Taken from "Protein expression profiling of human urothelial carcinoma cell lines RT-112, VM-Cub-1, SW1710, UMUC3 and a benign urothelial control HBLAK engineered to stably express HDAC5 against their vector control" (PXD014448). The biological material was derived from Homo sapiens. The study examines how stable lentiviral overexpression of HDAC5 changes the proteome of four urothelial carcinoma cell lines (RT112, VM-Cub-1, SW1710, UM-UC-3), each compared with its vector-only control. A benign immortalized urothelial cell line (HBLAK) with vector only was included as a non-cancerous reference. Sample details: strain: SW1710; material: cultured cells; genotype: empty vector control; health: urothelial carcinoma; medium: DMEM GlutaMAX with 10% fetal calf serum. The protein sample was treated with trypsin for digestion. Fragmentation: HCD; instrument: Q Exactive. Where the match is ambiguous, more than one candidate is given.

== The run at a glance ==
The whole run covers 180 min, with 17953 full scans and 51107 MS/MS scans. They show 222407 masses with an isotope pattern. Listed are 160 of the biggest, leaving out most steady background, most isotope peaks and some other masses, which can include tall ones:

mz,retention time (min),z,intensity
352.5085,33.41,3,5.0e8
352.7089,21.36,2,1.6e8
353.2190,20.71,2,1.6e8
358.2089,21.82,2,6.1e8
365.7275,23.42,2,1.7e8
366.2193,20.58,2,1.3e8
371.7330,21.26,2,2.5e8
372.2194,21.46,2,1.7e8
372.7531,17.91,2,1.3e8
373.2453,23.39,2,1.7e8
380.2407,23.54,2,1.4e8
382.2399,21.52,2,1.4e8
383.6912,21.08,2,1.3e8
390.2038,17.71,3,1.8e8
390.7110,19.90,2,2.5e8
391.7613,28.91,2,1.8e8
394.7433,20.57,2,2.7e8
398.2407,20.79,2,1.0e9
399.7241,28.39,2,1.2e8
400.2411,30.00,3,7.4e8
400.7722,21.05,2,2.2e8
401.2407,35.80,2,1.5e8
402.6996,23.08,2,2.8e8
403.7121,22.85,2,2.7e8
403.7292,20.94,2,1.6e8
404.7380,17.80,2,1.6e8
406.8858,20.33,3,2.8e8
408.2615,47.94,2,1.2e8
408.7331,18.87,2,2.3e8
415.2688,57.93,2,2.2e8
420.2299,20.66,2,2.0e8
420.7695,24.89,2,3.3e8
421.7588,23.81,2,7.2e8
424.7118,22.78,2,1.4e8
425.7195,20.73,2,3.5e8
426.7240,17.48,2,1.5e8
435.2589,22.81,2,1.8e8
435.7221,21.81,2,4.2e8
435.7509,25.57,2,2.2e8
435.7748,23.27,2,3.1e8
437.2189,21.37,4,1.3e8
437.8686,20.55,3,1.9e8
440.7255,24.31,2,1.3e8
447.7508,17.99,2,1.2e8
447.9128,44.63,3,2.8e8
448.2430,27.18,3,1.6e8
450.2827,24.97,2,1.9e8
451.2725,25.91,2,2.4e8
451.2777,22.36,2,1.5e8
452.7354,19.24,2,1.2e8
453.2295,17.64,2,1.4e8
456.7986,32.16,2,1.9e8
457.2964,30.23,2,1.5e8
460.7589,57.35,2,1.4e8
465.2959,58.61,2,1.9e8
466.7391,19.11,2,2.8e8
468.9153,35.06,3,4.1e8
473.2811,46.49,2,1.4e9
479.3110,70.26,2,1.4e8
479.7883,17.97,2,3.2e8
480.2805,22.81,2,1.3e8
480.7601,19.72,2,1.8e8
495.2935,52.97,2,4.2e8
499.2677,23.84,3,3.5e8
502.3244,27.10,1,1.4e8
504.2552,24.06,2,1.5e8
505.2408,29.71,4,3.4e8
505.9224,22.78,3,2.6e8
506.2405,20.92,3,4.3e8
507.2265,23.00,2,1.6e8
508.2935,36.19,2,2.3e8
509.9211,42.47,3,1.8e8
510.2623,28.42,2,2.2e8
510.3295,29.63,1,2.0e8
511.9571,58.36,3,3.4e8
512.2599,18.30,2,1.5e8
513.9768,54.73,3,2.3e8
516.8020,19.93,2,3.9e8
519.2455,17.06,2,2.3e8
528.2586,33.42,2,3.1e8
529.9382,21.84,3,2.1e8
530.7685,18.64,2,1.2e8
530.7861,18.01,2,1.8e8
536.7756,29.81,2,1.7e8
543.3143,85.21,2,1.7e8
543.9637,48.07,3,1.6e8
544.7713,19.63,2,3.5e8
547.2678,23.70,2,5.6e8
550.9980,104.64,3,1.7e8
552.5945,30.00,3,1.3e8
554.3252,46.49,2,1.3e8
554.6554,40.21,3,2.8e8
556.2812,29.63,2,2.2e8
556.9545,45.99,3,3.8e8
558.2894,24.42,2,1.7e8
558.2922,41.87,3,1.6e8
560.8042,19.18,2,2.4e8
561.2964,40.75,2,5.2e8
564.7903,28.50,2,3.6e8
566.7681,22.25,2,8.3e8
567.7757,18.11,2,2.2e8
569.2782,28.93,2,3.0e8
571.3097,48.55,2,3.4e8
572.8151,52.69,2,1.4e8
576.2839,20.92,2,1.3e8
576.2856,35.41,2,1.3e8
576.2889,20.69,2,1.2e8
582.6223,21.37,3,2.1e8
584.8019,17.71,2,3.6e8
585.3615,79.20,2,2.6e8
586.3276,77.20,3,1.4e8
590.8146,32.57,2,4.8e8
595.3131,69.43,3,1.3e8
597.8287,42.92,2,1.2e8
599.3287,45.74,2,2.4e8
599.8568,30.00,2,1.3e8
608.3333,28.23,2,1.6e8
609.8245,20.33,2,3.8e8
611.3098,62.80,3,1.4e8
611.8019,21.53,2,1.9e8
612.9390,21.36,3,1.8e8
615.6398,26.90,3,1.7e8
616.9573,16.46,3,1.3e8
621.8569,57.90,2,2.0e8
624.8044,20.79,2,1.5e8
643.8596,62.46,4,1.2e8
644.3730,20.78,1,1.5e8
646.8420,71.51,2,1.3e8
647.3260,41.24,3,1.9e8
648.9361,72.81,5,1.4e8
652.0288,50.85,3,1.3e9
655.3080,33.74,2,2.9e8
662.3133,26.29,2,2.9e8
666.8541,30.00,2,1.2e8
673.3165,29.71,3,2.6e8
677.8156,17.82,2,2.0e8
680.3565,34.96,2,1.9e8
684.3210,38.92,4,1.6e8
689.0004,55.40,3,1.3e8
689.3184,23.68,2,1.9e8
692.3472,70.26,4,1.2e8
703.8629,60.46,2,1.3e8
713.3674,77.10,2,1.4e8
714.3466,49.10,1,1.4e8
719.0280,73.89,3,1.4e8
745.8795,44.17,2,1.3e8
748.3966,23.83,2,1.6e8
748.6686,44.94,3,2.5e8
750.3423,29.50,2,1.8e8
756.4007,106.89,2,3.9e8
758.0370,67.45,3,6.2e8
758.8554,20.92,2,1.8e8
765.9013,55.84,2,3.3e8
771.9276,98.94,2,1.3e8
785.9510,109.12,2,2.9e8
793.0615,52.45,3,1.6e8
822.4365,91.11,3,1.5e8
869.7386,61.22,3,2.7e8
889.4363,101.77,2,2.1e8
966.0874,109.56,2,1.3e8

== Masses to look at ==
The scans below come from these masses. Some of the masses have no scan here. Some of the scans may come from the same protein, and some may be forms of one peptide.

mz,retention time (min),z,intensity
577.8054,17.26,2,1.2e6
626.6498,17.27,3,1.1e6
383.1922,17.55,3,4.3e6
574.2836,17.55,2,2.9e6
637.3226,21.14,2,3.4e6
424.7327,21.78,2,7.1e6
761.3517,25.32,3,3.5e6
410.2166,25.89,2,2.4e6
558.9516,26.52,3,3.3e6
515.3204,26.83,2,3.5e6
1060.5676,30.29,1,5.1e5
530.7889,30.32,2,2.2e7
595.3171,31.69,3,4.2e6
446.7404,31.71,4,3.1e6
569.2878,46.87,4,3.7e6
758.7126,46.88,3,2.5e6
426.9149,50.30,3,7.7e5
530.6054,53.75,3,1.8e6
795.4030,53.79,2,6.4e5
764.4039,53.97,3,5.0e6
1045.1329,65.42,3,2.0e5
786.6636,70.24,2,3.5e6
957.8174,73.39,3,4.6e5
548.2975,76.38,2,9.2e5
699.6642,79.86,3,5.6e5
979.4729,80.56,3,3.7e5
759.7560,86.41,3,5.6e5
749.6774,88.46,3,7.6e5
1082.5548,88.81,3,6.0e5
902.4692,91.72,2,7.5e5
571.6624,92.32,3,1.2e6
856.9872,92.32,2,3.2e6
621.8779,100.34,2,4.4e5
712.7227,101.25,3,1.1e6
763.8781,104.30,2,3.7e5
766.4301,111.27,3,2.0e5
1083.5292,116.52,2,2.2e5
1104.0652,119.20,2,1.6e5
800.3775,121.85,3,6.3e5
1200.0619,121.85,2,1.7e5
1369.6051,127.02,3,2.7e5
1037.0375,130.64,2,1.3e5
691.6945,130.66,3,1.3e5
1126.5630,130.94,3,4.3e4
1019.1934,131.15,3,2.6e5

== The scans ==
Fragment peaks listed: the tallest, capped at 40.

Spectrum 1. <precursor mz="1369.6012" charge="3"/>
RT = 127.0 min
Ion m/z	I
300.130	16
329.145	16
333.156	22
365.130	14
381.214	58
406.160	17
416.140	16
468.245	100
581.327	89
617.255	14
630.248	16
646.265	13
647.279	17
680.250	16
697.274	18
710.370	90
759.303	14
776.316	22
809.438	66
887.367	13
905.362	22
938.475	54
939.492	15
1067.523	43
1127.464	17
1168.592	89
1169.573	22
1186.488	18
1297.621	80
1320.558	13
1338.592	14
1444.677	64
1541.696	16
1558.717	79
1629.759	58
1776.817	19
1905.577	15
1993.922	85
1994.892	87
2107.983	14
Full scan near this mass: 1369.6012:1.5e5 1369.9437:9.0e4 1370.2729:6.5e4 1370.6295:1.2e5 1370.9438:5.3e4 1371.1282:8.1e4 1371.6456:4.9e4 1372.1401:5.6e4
Explained peaks:
mz,ion
381.214,y3
468.245,y4
581.327,y5
710.370,y6
809.438,y7
938.475,y8
1067.523,y9
1168.592,y10
1297.621,y11
1444.677,y12
1558.717,y13
1629.759,y14
1776.817,y15
1993.922,y17
647.279,b6
776.316,b7
905.362,b8
1541.696,y13-NH3
630.248,b6-NH3
759.303,b7-NH3
887.367,b8-H2O
1320.558,b12-H2O
300.130,internal-NGQ
329.145,internal-NDV
333.156,internal-GQF
365.130,internal-GC[+57.0215]F
406.160,internal-FEE
416.140,internal-GEND
Peptide: AENGQFEEFGQTFGENDVIGC[+57.0215]FANFETEEVELSFSK at M+1
Estimated probability: 60%
Runners-up: AENGQFEEFGQTFGEN[+0.9840]DVIGC[+57.0215]FANFETEEVELSFSK - 25%; none of these - 15%
The extra dalton could be deamidation or an isotope peak.

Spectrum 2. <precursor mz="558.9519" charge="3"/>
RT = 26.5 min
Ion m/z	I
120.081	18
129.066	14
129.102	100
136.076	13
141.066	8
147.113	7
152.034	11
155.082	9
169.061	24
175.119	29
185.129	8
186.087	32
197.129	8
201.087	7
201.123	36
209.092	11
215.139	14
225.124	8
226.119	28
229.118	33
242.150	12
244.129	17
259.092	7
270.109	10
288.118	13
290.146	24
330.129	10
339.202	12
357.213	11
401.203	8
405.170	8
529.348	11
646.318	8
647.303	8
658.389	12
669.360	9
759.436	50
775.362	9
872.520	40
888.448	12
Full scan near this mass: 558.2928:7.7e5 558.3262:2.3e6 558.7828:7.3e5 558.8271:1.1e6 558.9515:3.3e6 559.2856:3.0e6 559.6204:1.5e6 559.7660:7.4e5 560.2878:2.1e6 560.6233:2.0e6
Explained peaks:
mz,ion
147.113,y1
759.436,y7
244.129,b2
357.213,b3
129.102,y1-H2O
226.119,b2-H2O
339.202,b3-H2O
Peptide: KDLDNAEEKADALNK at M+1
Estimated probability: 65%
Runners-up: none of these - 35%

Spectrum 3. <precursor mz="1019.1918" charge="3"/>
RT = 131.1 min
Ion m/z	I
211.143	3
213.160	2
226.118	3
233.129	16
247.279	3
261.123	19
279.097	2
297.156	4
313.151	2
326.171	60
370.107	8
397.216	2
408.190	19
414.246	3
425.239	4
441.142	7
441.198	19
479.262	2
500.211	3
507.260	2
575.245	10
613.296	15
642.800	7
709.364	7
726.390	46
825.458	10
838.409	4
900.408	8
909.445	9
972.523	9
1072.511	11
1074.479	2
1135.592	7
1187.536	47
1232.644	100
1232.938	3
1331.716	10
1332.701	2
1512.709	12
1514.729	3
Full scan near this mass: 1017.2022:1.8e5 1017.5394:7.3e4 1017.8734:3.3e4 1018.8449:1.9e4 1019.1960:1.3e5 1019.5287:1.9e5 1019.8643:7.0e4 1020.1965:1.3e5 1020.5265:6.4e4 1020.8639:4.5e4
Explained peaks:
mz,ion
414.246,y4
726.390,y7
825.458,y8
972.523,y9
1135.592,y10
1232.644,y11
1331.716,y12
211.143,b2
326.171,b3
613.296,b5
838.409,b7
909.445,b8
1072.511,b9
1187.536,b10
1512.709,b13
397.216,y4-NH3
709.364,y7-NH3
213.160,internal-VL
226.118,internal-PQ
233.129,internal-PY-CO
261.123,internal-PY
279.097,internal-YD
297.156,internal-PQA
313.151,internal-PNT
408.190,internal-PYF
425.239,internal-PLDV
441.198,internal-DPLD
500.211,internal-PDWT
507.260,internal-VPYF
575.245,internal-PQAYD
Peptide: IPDWTPQAYDPLDVLVPYFVPNTPAAR
Estimated probability: 99%

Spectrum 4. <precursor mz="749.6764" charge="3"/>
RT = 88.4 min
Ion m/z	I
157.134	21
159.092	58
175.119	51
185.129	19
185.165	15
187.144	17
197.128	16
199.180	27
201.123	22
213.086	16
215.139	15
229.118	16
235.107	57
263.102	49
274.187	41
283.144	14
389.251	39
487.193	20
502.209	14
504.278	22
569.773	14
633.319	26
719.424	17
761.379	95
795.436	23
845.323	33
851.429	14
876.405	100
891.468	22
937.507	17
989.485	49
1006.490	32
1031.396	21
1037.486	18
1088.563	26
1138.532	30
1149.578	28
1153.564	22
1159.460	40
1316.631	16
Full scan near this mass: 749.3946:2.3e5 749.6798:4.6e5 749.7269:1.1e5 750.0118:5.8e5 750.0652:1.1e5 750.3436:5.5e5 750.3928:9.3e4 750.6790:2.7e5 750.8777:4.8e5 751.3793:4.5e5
Explained peaks:
mz,ion
175.119,y1
389.251,y3
504.278,y4
633.319,y5
761.379,y7
876.405,y8
989.485,y9
1088.563,y10
263.102,b2
487.193,b4
845.323,b7
1031.396,b8
1159.460,b9
235.107,a2
187.144,internal-TL-CO
197.128,internal-TL-H2O
201.123,internal-LD-CO
215.139,internal-TL
229.118,internal-LD
159.092,imm W
Peptide: DFSHPC[+57.0215]TWQVLDGAEDTLR
Estimated probability: 99%

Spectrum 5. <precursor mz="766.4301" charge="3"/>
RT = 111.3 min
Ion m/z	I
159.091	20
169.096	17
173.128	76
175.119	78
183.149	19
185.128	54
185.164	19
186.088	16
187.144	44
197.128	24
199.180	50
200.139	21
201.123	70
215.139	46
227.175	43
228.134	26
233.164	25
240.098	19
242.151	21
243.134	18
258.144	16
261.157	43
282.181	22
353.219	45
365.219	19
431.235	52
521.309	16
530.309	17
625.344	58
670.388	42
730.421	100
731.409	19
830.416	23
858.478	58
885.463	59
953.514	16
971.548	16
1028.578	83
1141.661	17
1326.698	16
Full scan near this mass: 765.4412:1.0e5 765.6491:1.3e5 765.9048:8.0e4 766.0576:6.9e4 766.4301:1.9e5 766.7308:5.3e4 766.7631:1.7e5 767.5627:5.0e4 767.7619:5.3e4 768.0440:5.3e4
Explained peaks:
mz,ion
175.119,y1
431.235,y3
530.309,y4
730.421,y6
858.478,y7
971.548,y8
1028.578,y9
1141.661,y10
625.344,b6
885.463,b8
1326.698,b13
258.144,internal-SLG
Peptide: AVHFGLPYLASLGIQSLVQQR
Estimated probability: 99%

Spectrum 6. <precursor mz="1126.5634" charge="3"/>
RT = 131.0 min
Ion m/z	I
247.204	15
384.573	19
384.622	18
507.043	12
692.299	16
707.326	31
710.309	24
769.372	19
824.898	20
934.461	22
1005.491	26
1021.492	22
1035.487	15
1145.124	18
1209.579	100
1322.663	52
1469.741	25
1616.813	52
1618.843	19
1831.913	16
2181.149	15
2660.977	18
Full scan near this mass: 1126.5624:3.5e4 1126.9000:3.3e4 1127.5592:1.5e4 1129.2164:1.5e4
Explained peaks:
mz,ion
707.326,y5
934.461,y7
1005.491,y8
1209.579,y10
1322.663,y11
1469.741,y12
1616.813,y13
710.309,b7
1021.492,b10
824.898,b16++
692.299,b7-H2O
Peptide: N[+0.9840]GAEHSLPTLGLTNNQLFFLGFAQVWC[+57.0215]SVR
Estimated probability: 80%
Runners-up: none of these - 20%

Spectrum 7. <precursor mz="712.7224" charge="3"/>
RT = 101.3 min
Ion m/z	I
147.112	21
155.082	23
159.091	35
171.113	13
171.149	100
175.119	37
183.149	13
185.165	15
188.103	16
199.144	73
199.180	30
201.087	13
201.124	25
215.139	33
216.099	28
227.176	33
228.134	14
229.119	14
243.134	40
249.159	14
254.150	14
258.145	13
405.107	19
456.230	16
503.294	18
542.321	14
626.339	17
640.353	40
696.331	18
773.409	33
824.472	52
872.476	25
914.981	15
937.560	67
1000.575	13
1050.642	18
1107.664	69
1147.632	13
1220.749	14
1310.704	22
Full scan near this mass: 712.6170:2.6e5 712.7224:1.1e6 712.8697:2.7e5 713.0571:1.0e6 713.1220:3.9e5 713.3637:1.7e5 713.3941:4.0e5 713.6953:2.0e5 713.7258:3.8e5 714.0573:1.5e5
Explained peaks:
mz,ion
175.119,y1
503.294,y4
640.353,y5
824.472,y7
937.560,y8
1050.642,y9
1107.664,y10
1220.749,y11
199.144,b2
171.149,a2
171.113,internal-LG
188.103,internal-TN-CO
199.180,internal-II-CO
201.087,internal-EA
215.139,internal-IE-CO
216.099,internal-TN
227.176,internal-II
228.134,internal-NL
243.134,internal-IE
405.107,internal-C[+57.0215]DE
Peptide: VVIEAC[+57.0215]DELGIILAHTNLR
Estimated probability: 99%

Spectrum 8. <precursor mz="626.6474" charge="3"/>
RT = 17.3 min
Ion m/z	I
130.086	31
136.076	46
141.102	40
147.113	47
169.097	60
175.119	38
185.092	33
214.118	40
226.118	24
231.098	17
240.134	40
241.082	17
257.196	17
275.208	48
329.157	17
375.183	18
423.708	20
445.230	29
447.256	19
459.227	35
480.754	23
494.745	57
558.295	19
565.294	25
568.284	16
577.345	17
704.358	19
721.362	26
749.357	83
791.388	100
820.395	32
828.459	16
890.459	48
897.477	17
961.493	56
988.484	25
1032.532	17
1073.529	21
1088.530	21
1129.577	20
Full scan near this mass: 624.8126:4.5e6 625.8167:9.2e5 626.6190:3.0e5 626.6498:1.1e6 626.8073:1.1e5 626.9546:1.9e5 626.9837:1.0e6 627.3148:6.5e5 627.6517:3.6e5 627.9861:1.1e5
Explained peaks: no ion series assigned
Peptide: unidentified

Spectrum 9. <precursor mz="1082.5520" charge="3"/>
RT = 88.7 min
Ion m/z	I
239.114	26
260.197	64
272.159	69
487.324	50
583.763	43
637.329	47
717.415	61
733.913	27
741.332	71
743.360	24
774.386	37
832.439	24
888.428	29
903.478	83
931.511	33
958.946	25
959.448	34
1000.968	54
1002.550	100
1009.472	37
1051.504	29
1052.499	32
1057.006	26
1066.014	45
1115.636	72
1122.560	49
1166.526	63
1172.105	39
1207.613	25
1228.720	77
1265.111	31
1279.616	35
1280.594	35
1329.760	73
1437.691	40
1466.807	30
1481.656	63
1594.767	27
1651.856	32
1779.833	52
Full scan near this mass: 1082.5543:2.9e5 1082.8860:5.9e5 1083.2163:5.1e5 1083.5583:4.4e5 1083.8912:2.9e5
Explained peaks:
mz,ion
260.197,y2
487.324,y4
717.415,y6
832.439,y7
903.478,y8
1002.550,y9
1115.636,y10
1228.720,y11
1329.760,y12
1466.807,y13
733.913,y13++
272.159,b3
637.329,b6
774.386,b7
888.428,b8
1051.504,b9
1166.526,b10
583.763,b10++
1279.616,b11
1481.656,b13
741.332,b13++
1594.767,b14
1779.833,b16
958.946,b17++
1009.472,b18++
1066.014,b19++
1122.560,b20++
1172.105,b21++
1207.613,b22++
1265.111,b23++
931.511,y17-H2O++
1000.968,b18-NH3++
1057.006,b19-H2O++
239.114,internal-HT
959.448,b17++ M+1
1052.499,b9 M+1
Peptide: TAVIDHHNYDISDLGQHTLIVADTENLLK
Estimated probability: 99%

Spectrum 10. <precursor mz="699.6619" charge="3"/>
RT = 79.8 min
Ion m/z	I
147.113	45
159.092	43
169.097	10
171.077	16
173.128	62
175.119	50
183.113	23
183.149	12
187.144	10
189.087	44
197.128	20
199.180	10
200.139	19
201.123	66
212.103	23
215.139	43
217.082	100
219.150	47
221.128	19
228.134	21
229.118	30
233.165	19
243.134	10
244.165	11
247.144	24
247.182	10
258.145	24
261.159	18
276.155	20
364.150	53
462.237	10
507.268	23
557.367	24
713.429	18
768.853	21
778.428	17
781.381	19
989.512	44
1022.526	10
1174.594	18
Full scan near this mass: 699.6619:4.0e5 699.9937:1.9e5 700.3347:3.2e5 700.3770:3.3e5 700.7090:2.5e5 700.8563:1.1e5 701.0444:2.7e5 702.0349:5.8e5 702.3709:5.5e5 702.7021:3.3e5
Explained peaks:
mz,ion
147.113,y1
276.155,y2
462.237,y3
217.082,b2
364.150,b3
258.145,y2-H2O
189.087,a2
159.092,imm W
Peptide: SEFVVSGSDC[+57.0215]GHIFLWEK
Estimated probability: 90%

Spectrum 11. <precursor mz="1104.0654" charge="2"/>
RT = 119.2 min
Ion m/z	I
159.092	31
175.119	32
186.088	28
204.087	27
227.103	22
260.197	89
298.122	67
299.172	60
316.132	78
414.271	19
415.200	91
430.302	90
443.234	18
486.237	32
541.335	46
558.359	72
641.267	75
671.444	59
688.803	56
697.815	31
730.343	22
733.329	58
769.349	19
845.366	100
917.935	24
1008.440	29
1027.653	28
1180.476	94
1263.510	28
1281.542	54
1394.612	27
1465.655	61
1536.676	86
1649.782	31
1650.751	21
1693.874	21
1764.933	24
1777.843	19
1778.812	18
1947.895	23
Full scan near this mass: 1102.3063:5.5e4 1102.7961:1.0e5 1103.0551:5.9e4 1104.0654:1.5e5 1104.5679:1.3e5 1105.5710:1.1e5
Explained peaks:
mz,ion
260.197,y2
430.302,y4
558.359,y5
671.444,y6
1027.653,y10
1693.874,y16
1764.933,y17
443.234,b4
730.343,b7
845.366,b8
1008.440,b9
1180.476,b11
1281.542,b12
1394.612,b13
1465.655,b14
1536.676,b15
1649.782,b16
1777.843,b17
541.335,y5-NH3
1263.510,b12-H2O
186.088,internal-QG
299.172,internal-IQG
Peptide: M[+15.9949]T[-18.0106]LVASEDYGDTLAAIQGLLK
Estimated probability: 85%
Runners-up: none of these - 15%

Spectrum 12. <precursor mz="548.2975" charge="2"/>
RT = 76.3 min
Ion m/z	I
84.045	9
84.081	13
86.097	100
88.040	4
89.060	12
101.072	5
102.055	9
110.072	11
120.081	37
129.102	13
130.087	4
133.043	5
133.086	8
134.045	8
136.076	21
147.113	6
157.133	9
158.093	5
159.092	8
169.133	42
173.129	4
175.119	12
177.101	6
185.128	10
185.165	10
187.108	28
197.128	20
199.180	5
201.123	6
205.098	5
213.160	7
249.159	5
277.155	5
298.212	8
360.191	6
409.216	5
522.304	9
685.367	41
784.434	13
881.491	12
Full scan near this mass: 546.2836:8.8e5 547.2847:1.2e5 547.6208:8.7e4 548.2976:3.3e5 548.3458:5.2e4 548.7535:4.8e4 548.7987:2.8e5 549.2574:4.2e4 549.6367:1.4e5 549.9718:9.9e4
Explained peaks:
mz,ion
175.119,y1
409.216,y3
522.304,y4
685.367,y5
784.434,y6
881.491,y7
158.093,y1-NH3
88.040,a1
187.108,a2
169.133,internal-VP-CO
197.128,internal-VP
249.159,internal-YL-CO
277.155,internal-YL
360.191,internal-PVY
86.097,imm L/I
120.081,imm F
136.076,imm Y
Peptide: DVPVYLFSR
Estimated probability: 99%

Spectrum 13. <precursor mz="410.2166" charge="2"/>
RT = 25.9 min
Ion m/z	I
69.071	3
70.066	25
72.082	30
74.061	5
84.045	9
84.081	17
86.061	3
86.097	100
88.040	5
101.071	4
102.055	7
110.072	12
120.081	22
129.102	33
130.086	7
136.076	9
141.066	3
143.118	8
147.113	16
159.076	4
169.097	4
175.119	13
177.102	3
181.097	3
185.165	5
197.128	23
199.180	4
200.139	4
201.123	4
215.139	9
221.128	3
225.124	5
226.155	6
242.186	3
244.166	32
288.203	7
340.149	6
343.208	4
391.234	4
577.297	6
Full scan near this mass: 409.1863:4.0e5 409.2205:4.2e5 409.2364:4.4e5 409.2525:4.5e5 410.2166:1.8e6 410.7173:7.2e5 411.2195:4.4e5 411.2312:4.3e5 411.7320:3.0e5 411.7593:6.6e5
Explained peaks:
mz,ion
147.113,y1
244.166,y2
391.234,y3
577.297,y5
129.102,y1-H2O
130.086,y1-NH3
226.155,y2-H2O
225.124,b2-H2O
340.149,b3-H2O
102.055,a1
215.139,a2
70.066,imm P
84.045,imm E-H2O
84.081,imm K-NH3
86.097,imm L/I
88.040,imm D
120.081,imm F
Peptide: ELDAFPK
Estimated probability: 98%

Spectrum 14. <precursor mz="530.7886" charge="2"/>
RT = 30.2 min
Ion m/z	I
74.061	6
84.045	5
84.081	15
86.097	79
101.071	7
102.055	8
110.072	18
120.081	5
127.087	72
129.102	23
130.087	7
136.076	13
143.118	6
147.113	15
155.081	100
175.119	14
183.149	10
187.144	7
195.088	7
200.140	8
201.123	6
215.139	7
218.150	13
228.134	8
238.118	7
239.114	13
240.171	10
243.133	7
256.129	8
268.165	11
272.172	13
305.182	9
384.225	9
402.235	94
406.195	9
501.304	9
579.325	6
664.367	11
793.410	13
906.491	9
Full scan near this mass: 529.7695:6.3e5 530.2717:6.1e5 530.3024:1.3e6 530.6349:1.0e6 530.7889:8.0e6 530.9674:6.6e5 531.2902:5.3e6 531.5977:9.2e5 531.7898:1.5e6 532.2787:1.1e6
Explained peaks:
mz,ion
147.113,y1
218.150,y2
305.182,y3
402.235,y4
501.304,y5
664.367,y6
793.410,y7
906.491,y8
155.081,b2
268.165,b3
129.102,y1-H2O
130.087,y1-NH3
200.140,y2-H2O
201.123,y2-NH3
384.225,y4-H2O
127.087,a2
240.171,a3
215.139,internal-LE-CO
238.118,internal-PSA-H2O
243.133,internal-LE
256.129,internal-PSA
406.195,internal-LEY
84.045,imm E-H2O
84.081,imm K-NH3
86.097,imm L/I
102.055,imm E
136.076,imm Y
Peptide: GPLEYVPSAK
Estimated probability: 99%

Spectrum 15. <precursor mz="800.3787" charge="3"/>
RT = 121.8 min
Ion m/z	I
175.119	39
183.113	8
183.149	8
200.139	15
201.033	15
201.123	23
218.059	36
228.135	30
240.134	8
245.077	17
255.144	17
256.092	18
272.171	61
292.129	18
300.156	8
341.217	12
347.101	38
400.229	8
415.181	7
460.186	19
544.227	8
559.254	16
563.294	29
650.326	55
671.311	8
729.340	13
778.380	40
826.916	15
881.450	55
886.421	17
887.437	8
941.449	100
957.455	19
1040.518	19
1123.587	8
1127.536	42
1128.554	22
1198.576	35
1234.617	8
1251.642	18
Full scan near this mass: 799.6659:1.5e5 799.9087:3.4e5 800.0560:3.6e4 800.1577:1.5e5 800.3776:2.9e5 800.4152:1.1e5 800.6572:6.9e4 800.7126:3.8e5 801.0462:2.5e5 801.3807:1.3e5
Explained peaks:
mz,ion
175.119,y1
272.171,y2
400.229,y3
563.294,y4
650.326,y5
778.380,y6
941.449,y7
1040.518,y8
1127.536,y9
1198.576,y10
218.059,b2
347.101,b3
460.186,b4
559.254,b5
255.144,y2-NH3
245.077,internal-DE
292.129,internal-YQ
300.156,internal-DLA
415.181,internal-DLAD
Peptide: GC[+57.0215]ELVDLADEVASVYQSYQPR
Estimated probability: 99%

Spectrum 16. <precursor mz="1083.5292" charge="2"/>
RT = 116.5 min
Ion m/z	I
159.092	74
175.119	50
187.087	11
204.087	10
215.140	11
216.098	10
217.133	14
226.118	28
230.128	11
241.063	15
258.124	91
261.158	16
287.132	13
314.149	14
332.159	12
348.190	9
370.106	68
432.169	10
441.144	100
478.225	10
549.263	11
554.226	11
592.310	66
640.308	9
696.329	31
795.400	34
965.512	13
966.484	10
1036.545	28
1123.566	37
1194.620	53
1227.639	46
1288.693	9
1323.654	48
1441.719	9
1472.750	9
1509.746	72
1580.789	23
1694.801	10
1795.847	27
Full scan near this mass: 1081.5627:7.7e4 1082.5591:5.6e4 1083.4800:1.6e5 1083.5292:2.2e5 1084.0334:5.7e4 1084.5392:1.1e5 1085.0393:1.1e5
Explained peaks:
mz,ion
175.119,y1
478.225,y4
549.263,y5
696.329,y6
795.400,y7
965.512,y9
1036.545,y10
1123.566,y11
1194.620,y12
1323.654,y13
1509.746,y14
1580.789,y15
1694.801,y16
1795.847,y17
258.124,b2
640.308,b6-NH3
230.128,a2
215.140,internal-IT
216.098,internal-TN
159.092,imm W
Peptide: AWITNAWEASAAVVFASTDR
Estimated probability: 90%

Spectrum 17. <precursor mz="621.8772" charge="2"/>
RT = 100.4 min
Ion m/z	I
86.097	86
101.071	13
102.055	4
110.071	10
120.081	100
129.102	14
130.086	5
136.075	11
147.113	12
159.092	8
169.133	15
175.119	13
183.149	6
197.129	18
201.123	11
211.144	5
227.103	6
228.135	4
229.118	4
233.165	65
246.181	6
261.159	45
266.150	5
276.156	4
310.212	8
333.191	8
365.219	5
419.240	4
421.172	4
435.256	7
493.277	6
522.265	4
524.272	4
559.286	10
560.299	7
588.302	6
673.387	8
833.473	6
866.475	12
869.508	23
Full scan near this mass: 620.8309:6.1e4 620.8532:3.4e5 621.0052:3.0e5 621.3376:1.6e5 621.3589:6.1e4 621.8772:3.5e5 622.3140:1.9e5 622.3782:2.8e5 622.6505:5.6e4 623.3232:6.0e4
Explained peaks:
mz,ion
147.113,y1
276.156,y2
560.299,y5
673.387,y6
869.508,y8
435.256,y8++
261.159,b2
129.102,y1-H2O
130.086,y1-NH3
233.165,a2
169.133,internal-PV-CO
183.149,internal-IP-CO
197.129,internal-PV
211.144,internal-IP
228.135,internal-LN
310.212,internal-IPV
86.097,imm L/I
102.055,imm E
120.081,imm F
Peptide: FLIPVLNGLEK
Estimated probability: 99%

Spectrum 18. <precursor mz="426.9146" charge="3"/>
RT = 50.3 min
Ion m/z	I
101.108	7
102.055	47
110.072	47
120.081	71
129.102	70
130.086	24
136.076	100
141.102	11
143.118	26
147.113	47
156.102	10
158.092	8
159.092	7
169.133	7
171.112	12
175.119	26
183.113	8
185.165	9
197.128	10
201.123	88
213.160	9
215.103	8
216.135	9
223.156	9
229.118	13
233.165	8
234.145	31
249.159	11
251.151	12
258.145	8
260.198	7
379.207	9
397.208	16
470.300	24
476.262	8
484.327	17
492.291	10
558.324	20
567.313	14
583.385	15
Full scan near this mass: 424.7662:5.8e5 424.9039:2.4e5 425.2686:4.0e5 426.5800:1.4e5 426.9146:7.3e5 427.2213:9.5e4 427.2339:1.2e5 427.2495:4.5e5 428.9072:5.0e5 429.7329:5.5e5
Explained peaks:
mz,ion
147.113,y1
234.145,y2
397.208,y3
567.313,y5
470.300,b4
583.385,b5
129.102,y1-H2O
130.086,y1-NH3
216.135,y2-H2O
169.133,b3-H2O++
101.108,a1
102.055,imm E
136.076,imm Y
Peptide: KLLDIEGLYSK
Estimated probability: 99%

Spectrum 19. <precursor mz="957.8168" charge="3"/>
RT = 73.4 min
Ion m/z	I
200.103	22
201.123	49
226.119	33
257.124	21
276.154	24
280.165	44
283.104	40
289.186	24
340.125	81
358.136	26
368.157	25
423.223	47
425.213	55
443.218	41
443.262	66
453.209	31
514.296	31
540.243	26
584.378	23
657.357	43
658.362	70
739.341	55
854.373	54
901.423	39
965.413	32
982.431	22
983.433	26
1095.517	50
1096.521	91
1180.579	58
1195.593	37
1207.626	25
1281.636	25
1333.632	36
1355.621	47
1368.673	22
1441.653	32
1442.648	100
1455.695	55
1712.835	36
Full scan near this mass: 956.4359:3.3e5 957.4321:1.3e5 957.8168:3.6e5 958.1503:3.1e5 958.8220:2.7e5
Explained peaks: no ion series assigned
Peptide: unassigned

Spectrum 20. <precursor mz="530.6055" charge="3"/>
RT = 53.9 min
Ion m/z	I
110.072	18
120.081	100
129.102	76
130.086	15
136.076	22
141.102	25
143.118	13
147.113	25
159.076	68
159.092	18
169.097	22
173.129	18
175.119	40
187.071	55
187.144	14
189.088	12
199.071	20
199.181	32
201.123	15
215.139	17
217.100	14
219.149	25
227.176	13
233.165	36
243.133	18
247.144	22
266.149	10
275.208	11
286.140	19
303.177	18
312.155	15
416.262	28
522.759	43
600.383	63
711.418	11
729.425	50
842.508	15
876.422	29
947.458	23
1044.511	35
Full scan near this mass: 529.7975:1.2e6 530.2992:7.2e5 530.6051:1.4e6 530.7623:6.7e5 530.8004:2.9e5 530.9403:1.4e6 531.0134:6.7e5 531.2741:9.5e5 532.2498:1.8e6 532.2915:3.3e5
Explained peaks:
mz,ion
147.113,y1
275.208,y2
876.422,y7
947.458,y8
1044.511,y9
522.759,y9++
187.071,b2
286.140,b3
129.102,y1-H2O
130.086,y1-NH3
159.076,a2
120.081,imm F
159.092,imm W
Peptide: DAVFIPAGWDNEKK
Estimated probability: 99%

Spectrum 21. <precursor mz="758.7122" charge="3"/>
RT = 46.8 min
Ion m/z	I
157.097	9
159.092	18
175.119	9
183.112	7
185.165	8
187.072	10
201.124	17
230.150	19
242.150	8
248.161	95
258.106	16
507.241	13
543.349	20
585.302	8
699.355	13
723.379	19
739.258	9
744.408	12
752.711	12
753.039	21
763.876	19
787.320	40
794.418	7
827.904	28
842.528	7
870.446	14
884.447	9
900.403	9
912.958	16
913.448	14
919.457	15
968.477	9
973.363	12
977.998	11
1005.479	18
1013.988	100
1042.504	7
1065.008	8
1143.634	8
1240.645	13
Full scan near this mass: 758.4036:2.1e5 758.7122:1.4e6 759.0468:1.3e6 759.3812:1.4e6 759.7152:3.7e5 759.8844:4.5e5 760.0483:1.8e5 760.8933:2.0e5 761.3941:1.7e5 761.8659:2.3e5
Explained peaks:
mz,ion
248.161,y2
507.241,y5
744.408,y13++
787.320,b6
900.403,b7
585.302,b9++
699.355,b11++
763.876,b12++
827.904,b13++
884.447,b14++
912.958,b15++
1013.988,b17++
230.150,y2-H2O
1005.479,b17-NH3++
752.711,precursor-H2O+++
753.039,precursor-NH3+++
242.150,internal-QL
258.106,internal-QE
Peptide: RQEEEDLLRVEEQLGSDTK
Estimated probability: 99%

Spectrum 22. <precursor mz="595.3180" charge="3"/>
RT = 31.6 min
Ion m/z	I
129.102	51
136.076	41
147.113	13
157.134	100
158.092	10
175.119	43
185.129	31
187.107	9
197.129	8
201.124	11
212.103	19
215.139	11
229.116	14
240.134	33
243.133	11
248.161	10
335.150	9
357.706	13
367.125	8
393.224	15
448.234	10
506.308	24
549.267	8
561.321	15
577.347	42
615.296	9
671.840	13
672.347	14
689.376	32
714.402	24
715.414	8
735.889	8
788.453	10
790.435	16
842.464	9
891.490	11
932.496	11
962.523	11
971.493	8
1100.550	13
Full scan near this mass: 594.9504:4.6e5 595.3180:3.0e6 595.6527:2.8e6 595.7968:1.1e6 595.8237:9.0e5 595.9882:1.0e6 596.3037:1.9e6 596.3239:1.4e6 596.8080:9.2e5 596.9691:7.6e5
Explained peaks:
mz,ion
175.119,y1
393.224,y3
506.308,y4
577.347,y5
714.402,y6
357.706,y6++
842.464,y7
1100.550,y9
615.296,y10++
671.840,y11++
735.889,y12++
185.129,b2
158.092,y1-NH3
157.134,a2
215.139,internal-IE-CO
243.133,internal-IE
672.347,y11++ M+1
Peptide: AIEKLEEEQHALFAR
Estimated probability: 99%

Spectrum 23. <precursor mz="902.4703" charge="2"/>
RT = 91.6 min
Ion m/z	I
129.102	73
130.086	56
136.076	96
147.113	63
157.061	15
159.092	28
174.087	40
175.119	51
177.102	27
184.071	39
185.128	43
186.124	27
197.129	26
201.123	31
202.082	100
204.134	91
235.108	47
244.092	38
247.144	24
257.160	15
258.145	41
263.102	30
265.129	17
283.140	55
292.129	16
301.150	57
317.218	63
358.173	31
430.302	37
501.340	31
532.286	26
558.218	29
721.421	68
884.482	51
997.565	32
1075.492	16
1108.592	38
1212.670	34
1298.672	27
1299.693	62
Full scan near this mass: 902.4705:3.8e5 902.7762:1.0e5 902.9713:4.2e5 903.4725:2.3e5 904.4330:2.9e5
Explained peaks:
mz,ion
147.113,y1
204.134,y2
317.218,y3
430.302,y4
501.340,y5
721.421,y7
884.482,y8
997.565,y9
1212.670,y11
1299.693,y12
202.082,b2
301.150,b3
358.173,b4
129.102,y1-H2O
130.086,y1-NH3
186.124,y2-H2O
1108.592,y10-NH3
184.071,b2-H2O
283.140,b3-H2O
174.087,a2
185.128,internal-AL
235.108,internal-FS
292.129,internal-GFS
136.076,imm Y
Peptide: NSVGFSSQLYGYALLGK
Estimated probability: 99%

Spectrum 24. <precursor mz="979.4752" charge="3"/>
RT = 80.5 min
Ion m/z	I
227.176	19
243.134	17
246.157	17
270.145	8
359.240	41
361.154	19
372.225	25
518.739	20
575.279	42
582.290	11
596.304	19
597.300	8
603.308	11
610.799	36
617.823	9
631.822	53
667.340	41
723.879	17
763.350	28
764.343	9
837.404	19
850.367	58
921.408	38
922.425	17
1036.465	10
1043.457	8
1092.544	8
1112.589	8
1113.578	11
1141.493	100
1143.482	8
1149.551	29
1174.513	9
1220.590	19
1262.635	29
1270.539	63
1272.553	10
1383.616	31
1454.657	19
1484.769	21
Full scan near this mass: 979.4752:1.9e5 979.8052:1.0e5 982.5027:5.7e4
Explained peaks:
mz,ion
575.279,y5
1149.551,y11
1262.635,y12
631.822,y12++
Peptide: AGKSSC[+57.0215]SRVDEVWPNLFIGDAATANNR at M+1
Estimated probability: 20%
Runners-up: AGKSSC[+57.0215]SRVDEVWPN[+0.9840]LFIGDAATANNR - 5%; none of these - 75%
The extra dalton could be deamidation or an isotope peak.

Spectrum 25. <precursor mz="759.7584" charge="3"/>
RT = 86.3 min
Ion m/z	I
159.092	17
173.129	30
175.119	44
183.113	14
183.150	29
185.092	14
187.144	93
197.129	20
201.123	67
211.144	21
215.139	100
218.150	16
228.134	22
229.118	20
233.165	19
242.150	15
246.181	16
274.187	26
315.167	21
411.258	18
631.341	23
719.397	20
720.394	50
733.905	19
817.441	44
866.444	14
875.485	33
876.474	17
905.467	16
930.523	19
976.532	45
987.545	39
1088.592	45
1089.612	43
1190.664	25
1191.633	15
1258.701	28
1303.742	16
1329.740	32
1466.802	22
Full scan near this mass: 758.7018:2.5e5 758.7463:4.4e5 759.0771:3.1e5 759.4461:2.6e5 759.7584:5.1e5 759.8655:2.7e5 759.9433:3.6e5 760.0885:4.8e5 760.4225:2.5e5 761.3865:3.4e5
Explained peaks:
mz,ion
175.119,y1
274.187,y2
631.341,y5
817.441,y7
930.523,y8
987.545,y9
1088.592,y10
1258.701,y12
1329.740,y13
1466.802,y14
733.905,y14++
228.134,b3
315.167,b4
242.150,internal-AAV
Peptide: AGVSNIVAVHAAVTGLSVEEVVR
Estimated probability: 99%

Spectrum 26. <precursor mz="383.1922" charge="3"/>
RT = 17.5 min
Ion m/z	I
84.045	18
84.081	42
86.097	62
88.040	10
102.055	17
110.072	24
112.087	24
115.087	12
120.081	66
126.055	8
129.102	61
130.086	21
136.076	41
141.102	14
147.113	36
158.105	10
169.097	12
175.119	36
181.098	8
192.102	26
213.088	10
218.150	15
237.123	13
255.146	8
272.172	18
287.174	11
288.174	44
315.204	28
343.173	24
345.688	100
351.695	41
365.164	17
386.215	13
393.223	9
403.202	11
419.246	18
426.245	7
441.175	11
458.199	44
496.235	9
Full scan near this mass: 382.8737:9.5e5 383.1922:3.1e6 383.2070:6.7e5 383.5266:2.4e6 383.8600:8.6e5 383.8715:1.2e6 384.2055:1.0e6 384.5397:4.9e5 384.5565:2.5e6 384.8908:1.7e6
Explained peaks:
mz,ion
175.119,y1
272.172,y2
288.174,y4++
345.688,y5++
403.202,y6++
496.235,y8++
343.173,b3
458.199,b4
365.164,b6++
255.146,y2-NH3
441.175,b4-NH3
88.040,imm D
112.087,imm R-NH3
120.081,imm F
Peptide: RADDDRFPR
Estimated probability: 99%

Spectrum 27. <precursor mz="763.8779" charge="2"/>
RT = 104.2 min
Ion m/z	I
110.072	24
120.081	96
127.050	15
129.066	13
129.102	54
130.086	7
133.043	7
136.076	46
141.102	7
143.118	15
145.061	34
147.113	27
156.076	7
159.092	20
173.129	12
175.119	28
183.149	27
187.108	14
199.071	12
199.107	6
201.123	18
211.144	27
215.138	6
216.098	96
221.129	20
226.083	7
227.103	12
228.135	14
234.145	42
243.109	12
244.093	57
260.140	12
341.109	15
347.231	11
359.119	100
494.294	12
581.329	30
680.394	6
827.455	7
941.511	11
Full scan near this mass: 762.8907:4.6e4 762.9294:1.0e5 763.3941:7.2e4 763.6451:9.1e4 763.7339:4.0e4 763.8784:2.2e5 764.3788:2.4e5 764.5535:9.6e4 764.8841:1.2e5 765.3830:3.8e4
Explained peaks:
mz,ion
147.113,y1
234.145,y2
347.231,y3
494.294,y4
581.329,y5
680.394,y6
827.455,y7
941.511,y8
244.093,b2
359.119,b3
129.102,y1-H2O
130.086,y1-NH3
226.083,b2-H2O
341.109,b3-H2O
145.061,a1
216.098,a2
173.129,internal-IS-CO
187.108,internal-VS
201.123,internal-IS
228.135,internal-VQ
243.109,internal-QN
120.081,imm F
Peptide: [+57.0215]-DADVQNFVSFISK
Estimated probability: 65%
Runners-up: none of these - 35%

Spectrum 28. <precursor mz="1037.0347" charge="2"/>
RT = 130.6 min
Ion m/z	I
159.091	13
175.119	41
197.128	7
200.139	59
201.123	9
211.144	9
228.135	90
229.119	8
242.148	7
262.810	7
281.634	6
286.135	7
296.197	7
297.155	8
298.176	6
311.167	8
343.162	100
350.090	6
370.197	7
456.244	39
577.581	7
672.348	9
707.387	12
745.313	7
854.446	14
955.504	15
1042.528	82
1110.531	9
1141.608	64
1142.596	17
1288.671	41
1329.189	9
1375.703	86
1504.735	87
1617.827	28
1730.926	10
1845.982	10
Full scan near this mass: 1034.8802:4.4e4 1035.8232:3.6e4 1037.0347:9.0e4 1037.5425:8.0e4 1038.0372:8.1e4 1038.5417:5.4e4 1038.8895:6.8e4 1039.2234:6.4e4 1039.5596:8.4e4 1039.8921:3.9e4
Explained peaks:
mz,ion
175.119,y1
707.387,y6
854.446,y7
955.504,y8
1042.528,y9
1141.608,y10
1288.671,y11
1375.703,y12
1504.735,y13
1617.827,y14
1730.926,y15
228.135,b2
343.162,b3
456.244,b4
200.139,a2
201.123,internal-ID-CO
229.119,internal-ID
Peptide: NIDLLESFVSTFSFQGLR
Estimated probability: 99%

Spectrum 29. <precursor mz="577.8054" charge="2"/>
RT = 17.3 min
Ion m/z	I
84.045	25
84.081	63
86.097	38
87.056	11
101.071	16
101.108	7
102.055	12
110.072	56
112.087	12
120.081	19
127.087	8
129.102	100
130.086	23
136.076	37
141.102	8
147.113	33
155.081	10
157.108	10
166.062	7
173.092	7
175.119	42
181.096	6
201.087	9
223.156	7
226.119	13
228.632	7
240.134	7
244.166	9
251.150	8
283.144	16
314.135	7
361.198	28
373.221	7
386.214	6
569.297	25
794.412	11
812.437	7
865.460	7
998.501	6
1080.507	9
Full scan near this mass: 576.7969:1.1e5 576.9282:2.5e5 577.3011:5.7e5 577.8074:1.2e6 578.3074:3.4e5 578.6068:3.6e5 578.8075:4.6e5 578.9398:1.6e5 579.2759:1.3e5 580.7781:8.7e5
Explained peaks:
mz,ion
175.119,y1
361.198,y2
998.501,y8
794.412,b7
157.108,y1-H2O
569.297,precursor-NH3++
84.045,imm E-H2O
84.081,imm K-NH3
101.108,imm K
102.055,imm E
112.087,imm R-NH3
Peptide: RGPPEKEWR
Estimated probability: 90%

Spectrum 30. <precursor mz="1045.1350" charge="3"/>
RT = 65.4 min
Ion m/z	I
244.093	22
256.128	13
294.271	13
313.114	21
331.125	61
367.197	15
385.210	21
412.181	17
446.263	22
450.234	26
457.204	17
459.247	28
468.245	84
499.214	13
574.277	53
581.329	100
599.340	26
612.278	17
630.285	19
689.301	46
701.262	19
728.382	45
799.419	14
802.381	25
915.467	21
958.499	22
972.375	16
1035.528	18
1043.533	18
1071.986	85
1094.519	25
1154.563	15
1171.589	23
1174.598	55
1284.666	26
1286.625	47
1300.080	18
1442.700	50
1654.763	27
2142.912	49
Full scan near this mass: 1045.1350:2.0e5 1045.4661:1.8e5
Explained peaks:
mz,ion
459.247,y3
574.277,y4
689.301,y5
802.381,y6
915.467,y7
1043.533,y8
1171.589,y9
1286.625,y10
1442.700,y12
1654.763,y14
2142.912,y19
1071.986,y19++
1300.080,y24++
1154.563,y9-NH3
244.093,b3-H2O
331.125,b4-H2O
457.204,internal-PSSNA
Peptide: SSSSVSPSSNAPGSC[+57.0215]SPDGVDQQLLDDFHR
Estimated probability: 90%

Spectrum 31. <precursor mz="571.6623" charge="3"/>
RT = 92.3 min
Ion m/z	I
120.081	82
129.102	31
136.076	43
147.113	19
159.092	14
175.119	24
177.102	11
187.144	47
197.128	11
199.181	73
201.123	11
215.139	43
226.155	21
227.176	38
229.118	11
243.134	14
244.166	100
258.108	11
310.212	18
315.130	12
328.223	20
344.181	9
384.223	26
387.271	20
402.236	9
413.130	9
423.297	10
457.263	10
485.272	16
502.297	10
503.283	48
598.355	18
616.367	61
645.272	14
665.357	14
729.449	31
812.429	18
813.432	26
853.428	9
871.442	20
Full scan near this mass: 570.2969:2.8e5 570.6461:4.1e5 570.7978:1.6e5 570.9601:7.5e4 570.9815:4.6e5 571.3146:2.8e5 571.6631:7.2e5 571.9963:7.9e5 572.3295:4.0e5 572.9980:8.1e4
Explained peaks:
mz,ion
147.113,y1
244.166,y2
402.236,y4
503.283,y5
616.367,y6
729.449,y7
227.176,b2
328.223,b3
871.442,b8
129.102,y1-H2O
226.155,y2-H2O
384.223,y4-H2O
485.272,y5-H2O
598.355,y6-H2O
310.212,b3-H2O
423.297,b4-H2O
853.428,b8-H2O
199.181,a2
187.144,internal-IT-CO
197.128,internal-IT-H2O
201.123,internal-DI-CO
215.139,internal-IT
229.118,internal-DI
243.134,internal-LE
344.181,internal-TLE
457.263,internal-ITLE
Peptide: IITLEEGDIILTGTPK
Estimated probability: 99%

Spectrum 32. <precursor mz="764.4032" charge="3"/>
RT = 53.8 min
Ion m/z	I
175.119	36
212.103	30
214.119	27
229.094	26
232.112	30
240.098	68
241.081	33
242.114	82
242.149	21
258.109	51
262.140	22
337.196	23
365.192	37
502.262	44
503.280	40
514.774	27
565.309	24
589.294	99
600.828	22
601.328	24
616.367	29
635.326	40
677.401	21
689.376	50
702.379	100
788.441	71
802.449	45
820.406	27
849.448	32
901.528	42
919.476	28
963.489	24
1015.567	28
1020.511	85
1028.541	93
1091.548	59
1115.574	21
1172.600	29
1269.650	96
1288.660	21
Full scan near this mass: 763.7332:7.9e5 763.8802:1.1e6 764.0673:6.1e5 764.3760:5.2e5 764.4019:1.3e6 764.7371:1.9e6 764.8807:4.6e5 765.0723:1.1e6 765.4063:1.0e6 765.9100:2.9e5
Explained peaks:
mz,ion
175.119,y1
502.262,y4
589.294,y5
702.379,y6
849.448,y7
963.489,y8
1020.511,y9
1091.548,y10
365.192,b4
689.376,b7
788.441,b8
901.528,b9
1015.567,b10
565.309,b11++
600.828,b12++
337.196,a4
212.103,internal-PN
229.094,internal-NN
601.328,b12++ M+1
Peptide: VAGHPNIVINNAAGNFISPTER
Estimated probability: 99%

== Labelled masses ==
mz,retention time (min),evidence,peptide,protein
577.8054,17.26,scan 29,RGPPEKEWR,EIF3A
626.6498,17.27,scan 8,not assigned,-
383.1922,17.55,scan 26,RADDDRFPR,EIF3A
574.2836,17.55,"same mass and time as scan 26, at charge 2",RADDDRFPR,EIF3A
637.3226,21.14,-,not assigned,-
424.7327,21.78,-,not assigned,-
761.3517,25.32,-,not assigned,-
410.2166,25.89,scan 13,ELDAFPK,ERGIC2
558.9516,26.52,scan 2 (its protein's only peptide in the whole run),KDLDNAEEKADALNK at M+1 (uncertain),"RABGAP1, if the peptide is right (rests on one peptide)"
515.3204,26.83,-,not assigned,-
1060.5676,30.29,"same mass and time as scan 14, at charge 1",GPLEYVPSAK,MVP
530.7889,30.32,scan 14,GPLEYVPSAK,MVP
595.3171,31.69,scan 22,AIEKLEEEQHALFAR,IKBIP
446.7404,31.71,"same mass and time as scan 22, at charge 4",AIEKLEEEQHALFAR,IKBIP
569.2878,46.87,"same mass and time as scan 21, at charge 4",RQEEEDLLRVEEQLGSDTK,IKBIP
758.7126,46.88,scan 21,RQEEEDLLRVEEQLGSDTK,IKBIP
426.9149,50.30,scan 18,KLLDIEGLYSK,NUP205
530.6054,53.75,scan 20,DAVFIPAGWDNEKK,DYNC1LI2
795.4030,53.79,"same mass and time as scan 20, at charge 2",DAVFIPAGWDNEKK,DYNC1LI2
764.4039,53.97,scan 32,VAGHPNIVINNAAGNFISPTER,DECR1
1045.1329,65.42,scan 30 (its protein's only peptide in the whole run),SSSSVSPSSNAPGSC[+57.0215]SPDGVDQQLLDDFHR,PTPN3 (rests on one peptide)
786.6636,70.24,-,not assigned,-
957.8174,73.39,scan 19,not assigned,-
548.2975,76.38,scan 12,DVPVYLFSR,PGM2L1
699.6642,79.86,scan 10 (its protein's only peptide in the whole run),SEFVVSGSDC[+57.0215]GHIFLWEK,DCAF8 (rests on one peptide)
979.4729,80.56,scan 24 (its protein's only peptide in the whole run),AGKSSC[+57.0215]SRVDEVWPNLFIGDAATANNR at M+1 (only a guess),"DUSP13A, if the peptide is right (rests on one peptide)"
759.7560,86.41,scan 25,AGVSNIVAVHAAVTGLSVEEVVR,WARS2
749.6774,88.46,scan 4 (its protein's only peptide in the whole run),DFSHPC[+57.0215]TWQVLDGAEDTLR,HDHD3 (rests on one peptide)
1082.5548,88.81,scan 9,TAVIDHHNYDISDLGQHTLIVADTENLLK,DDOST
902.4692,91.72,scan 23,NSVGFSSQLYGYALLGK,MRPS27
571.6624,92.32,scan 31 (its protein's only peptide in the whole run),IITLEEGDIILTGTPK,FAHD1 (rests on one peptide)
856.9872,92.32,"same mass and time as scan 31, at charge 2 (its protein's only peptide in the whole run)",IITLEEGDIILTGTPK,FAHD1 (rests on one peptide)
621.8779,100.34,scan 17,FLIPVLNGLEK,SYMPK
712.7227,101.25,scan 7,VVIEAC[+57.0215]DELGIILAHTNLR,ATIC
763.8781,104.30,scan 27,[+57.0215]-DADVQNFVSFISK (uncertain),"ECI1, if the peptide is right"
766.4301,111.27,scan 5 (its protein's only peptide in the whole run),AVHFGLPYLASLGIQSLVQQR,ANAPC5 (rests on one peptide)
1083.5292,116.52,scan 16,AWITNAWEASAAVVFASTDR,ACADS
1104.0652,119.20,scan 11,M[+15.9949]T[-18.0106]LVASEDYGDTLAAIQGLLK,SPTAN1
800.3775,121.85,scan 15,GC[+57.0215]ELVDLADEVASVYQSYQPR,MAVS
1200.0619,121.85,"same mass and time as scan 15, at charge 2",GC[+57.0215]ELVDLADEVASVYQSYQPR,MAVS
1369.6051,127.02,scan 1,AENGQFEEFGQTFGENDVIGC[+57.0215]FANFETEEVELSFSK at M+1 (uncertain),HNRNPUL2
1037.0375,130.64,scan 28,NIDLLESFVSTFSFQGLR,GBF1
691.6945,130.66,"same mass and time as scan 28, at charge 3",NIDLLESFVSTFSFQGLR,GBF1
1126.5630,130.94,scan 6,N[+0.9840]GAEHSLPTLGLTNNQLFFLGFAQVWC[+57.0215]SVR (uncertain),"ECE1, if the peptide is right"
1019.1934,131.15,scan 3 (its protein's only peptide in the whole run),IPDWTPQAYDPLDVLVPYFVPNTPAAR,SGSH (rests on one peptide)

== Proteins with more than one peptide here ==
- Scans 21 and 22: 2 peptides of Isoform 4 of Inhibitor of nuclear factor kappa-B kinase-interacting protein (IKBIP, Q70UQ0-4). These scans cover residues 218-251 of its 377 residues.
- Scans 26 and 29: 2 peptides of Eukaryotic translation initiation factor 3 subunit A (EIF3A, Q14152). These scans cover residues 911-919 and 1151-1159 of its 1382 residues.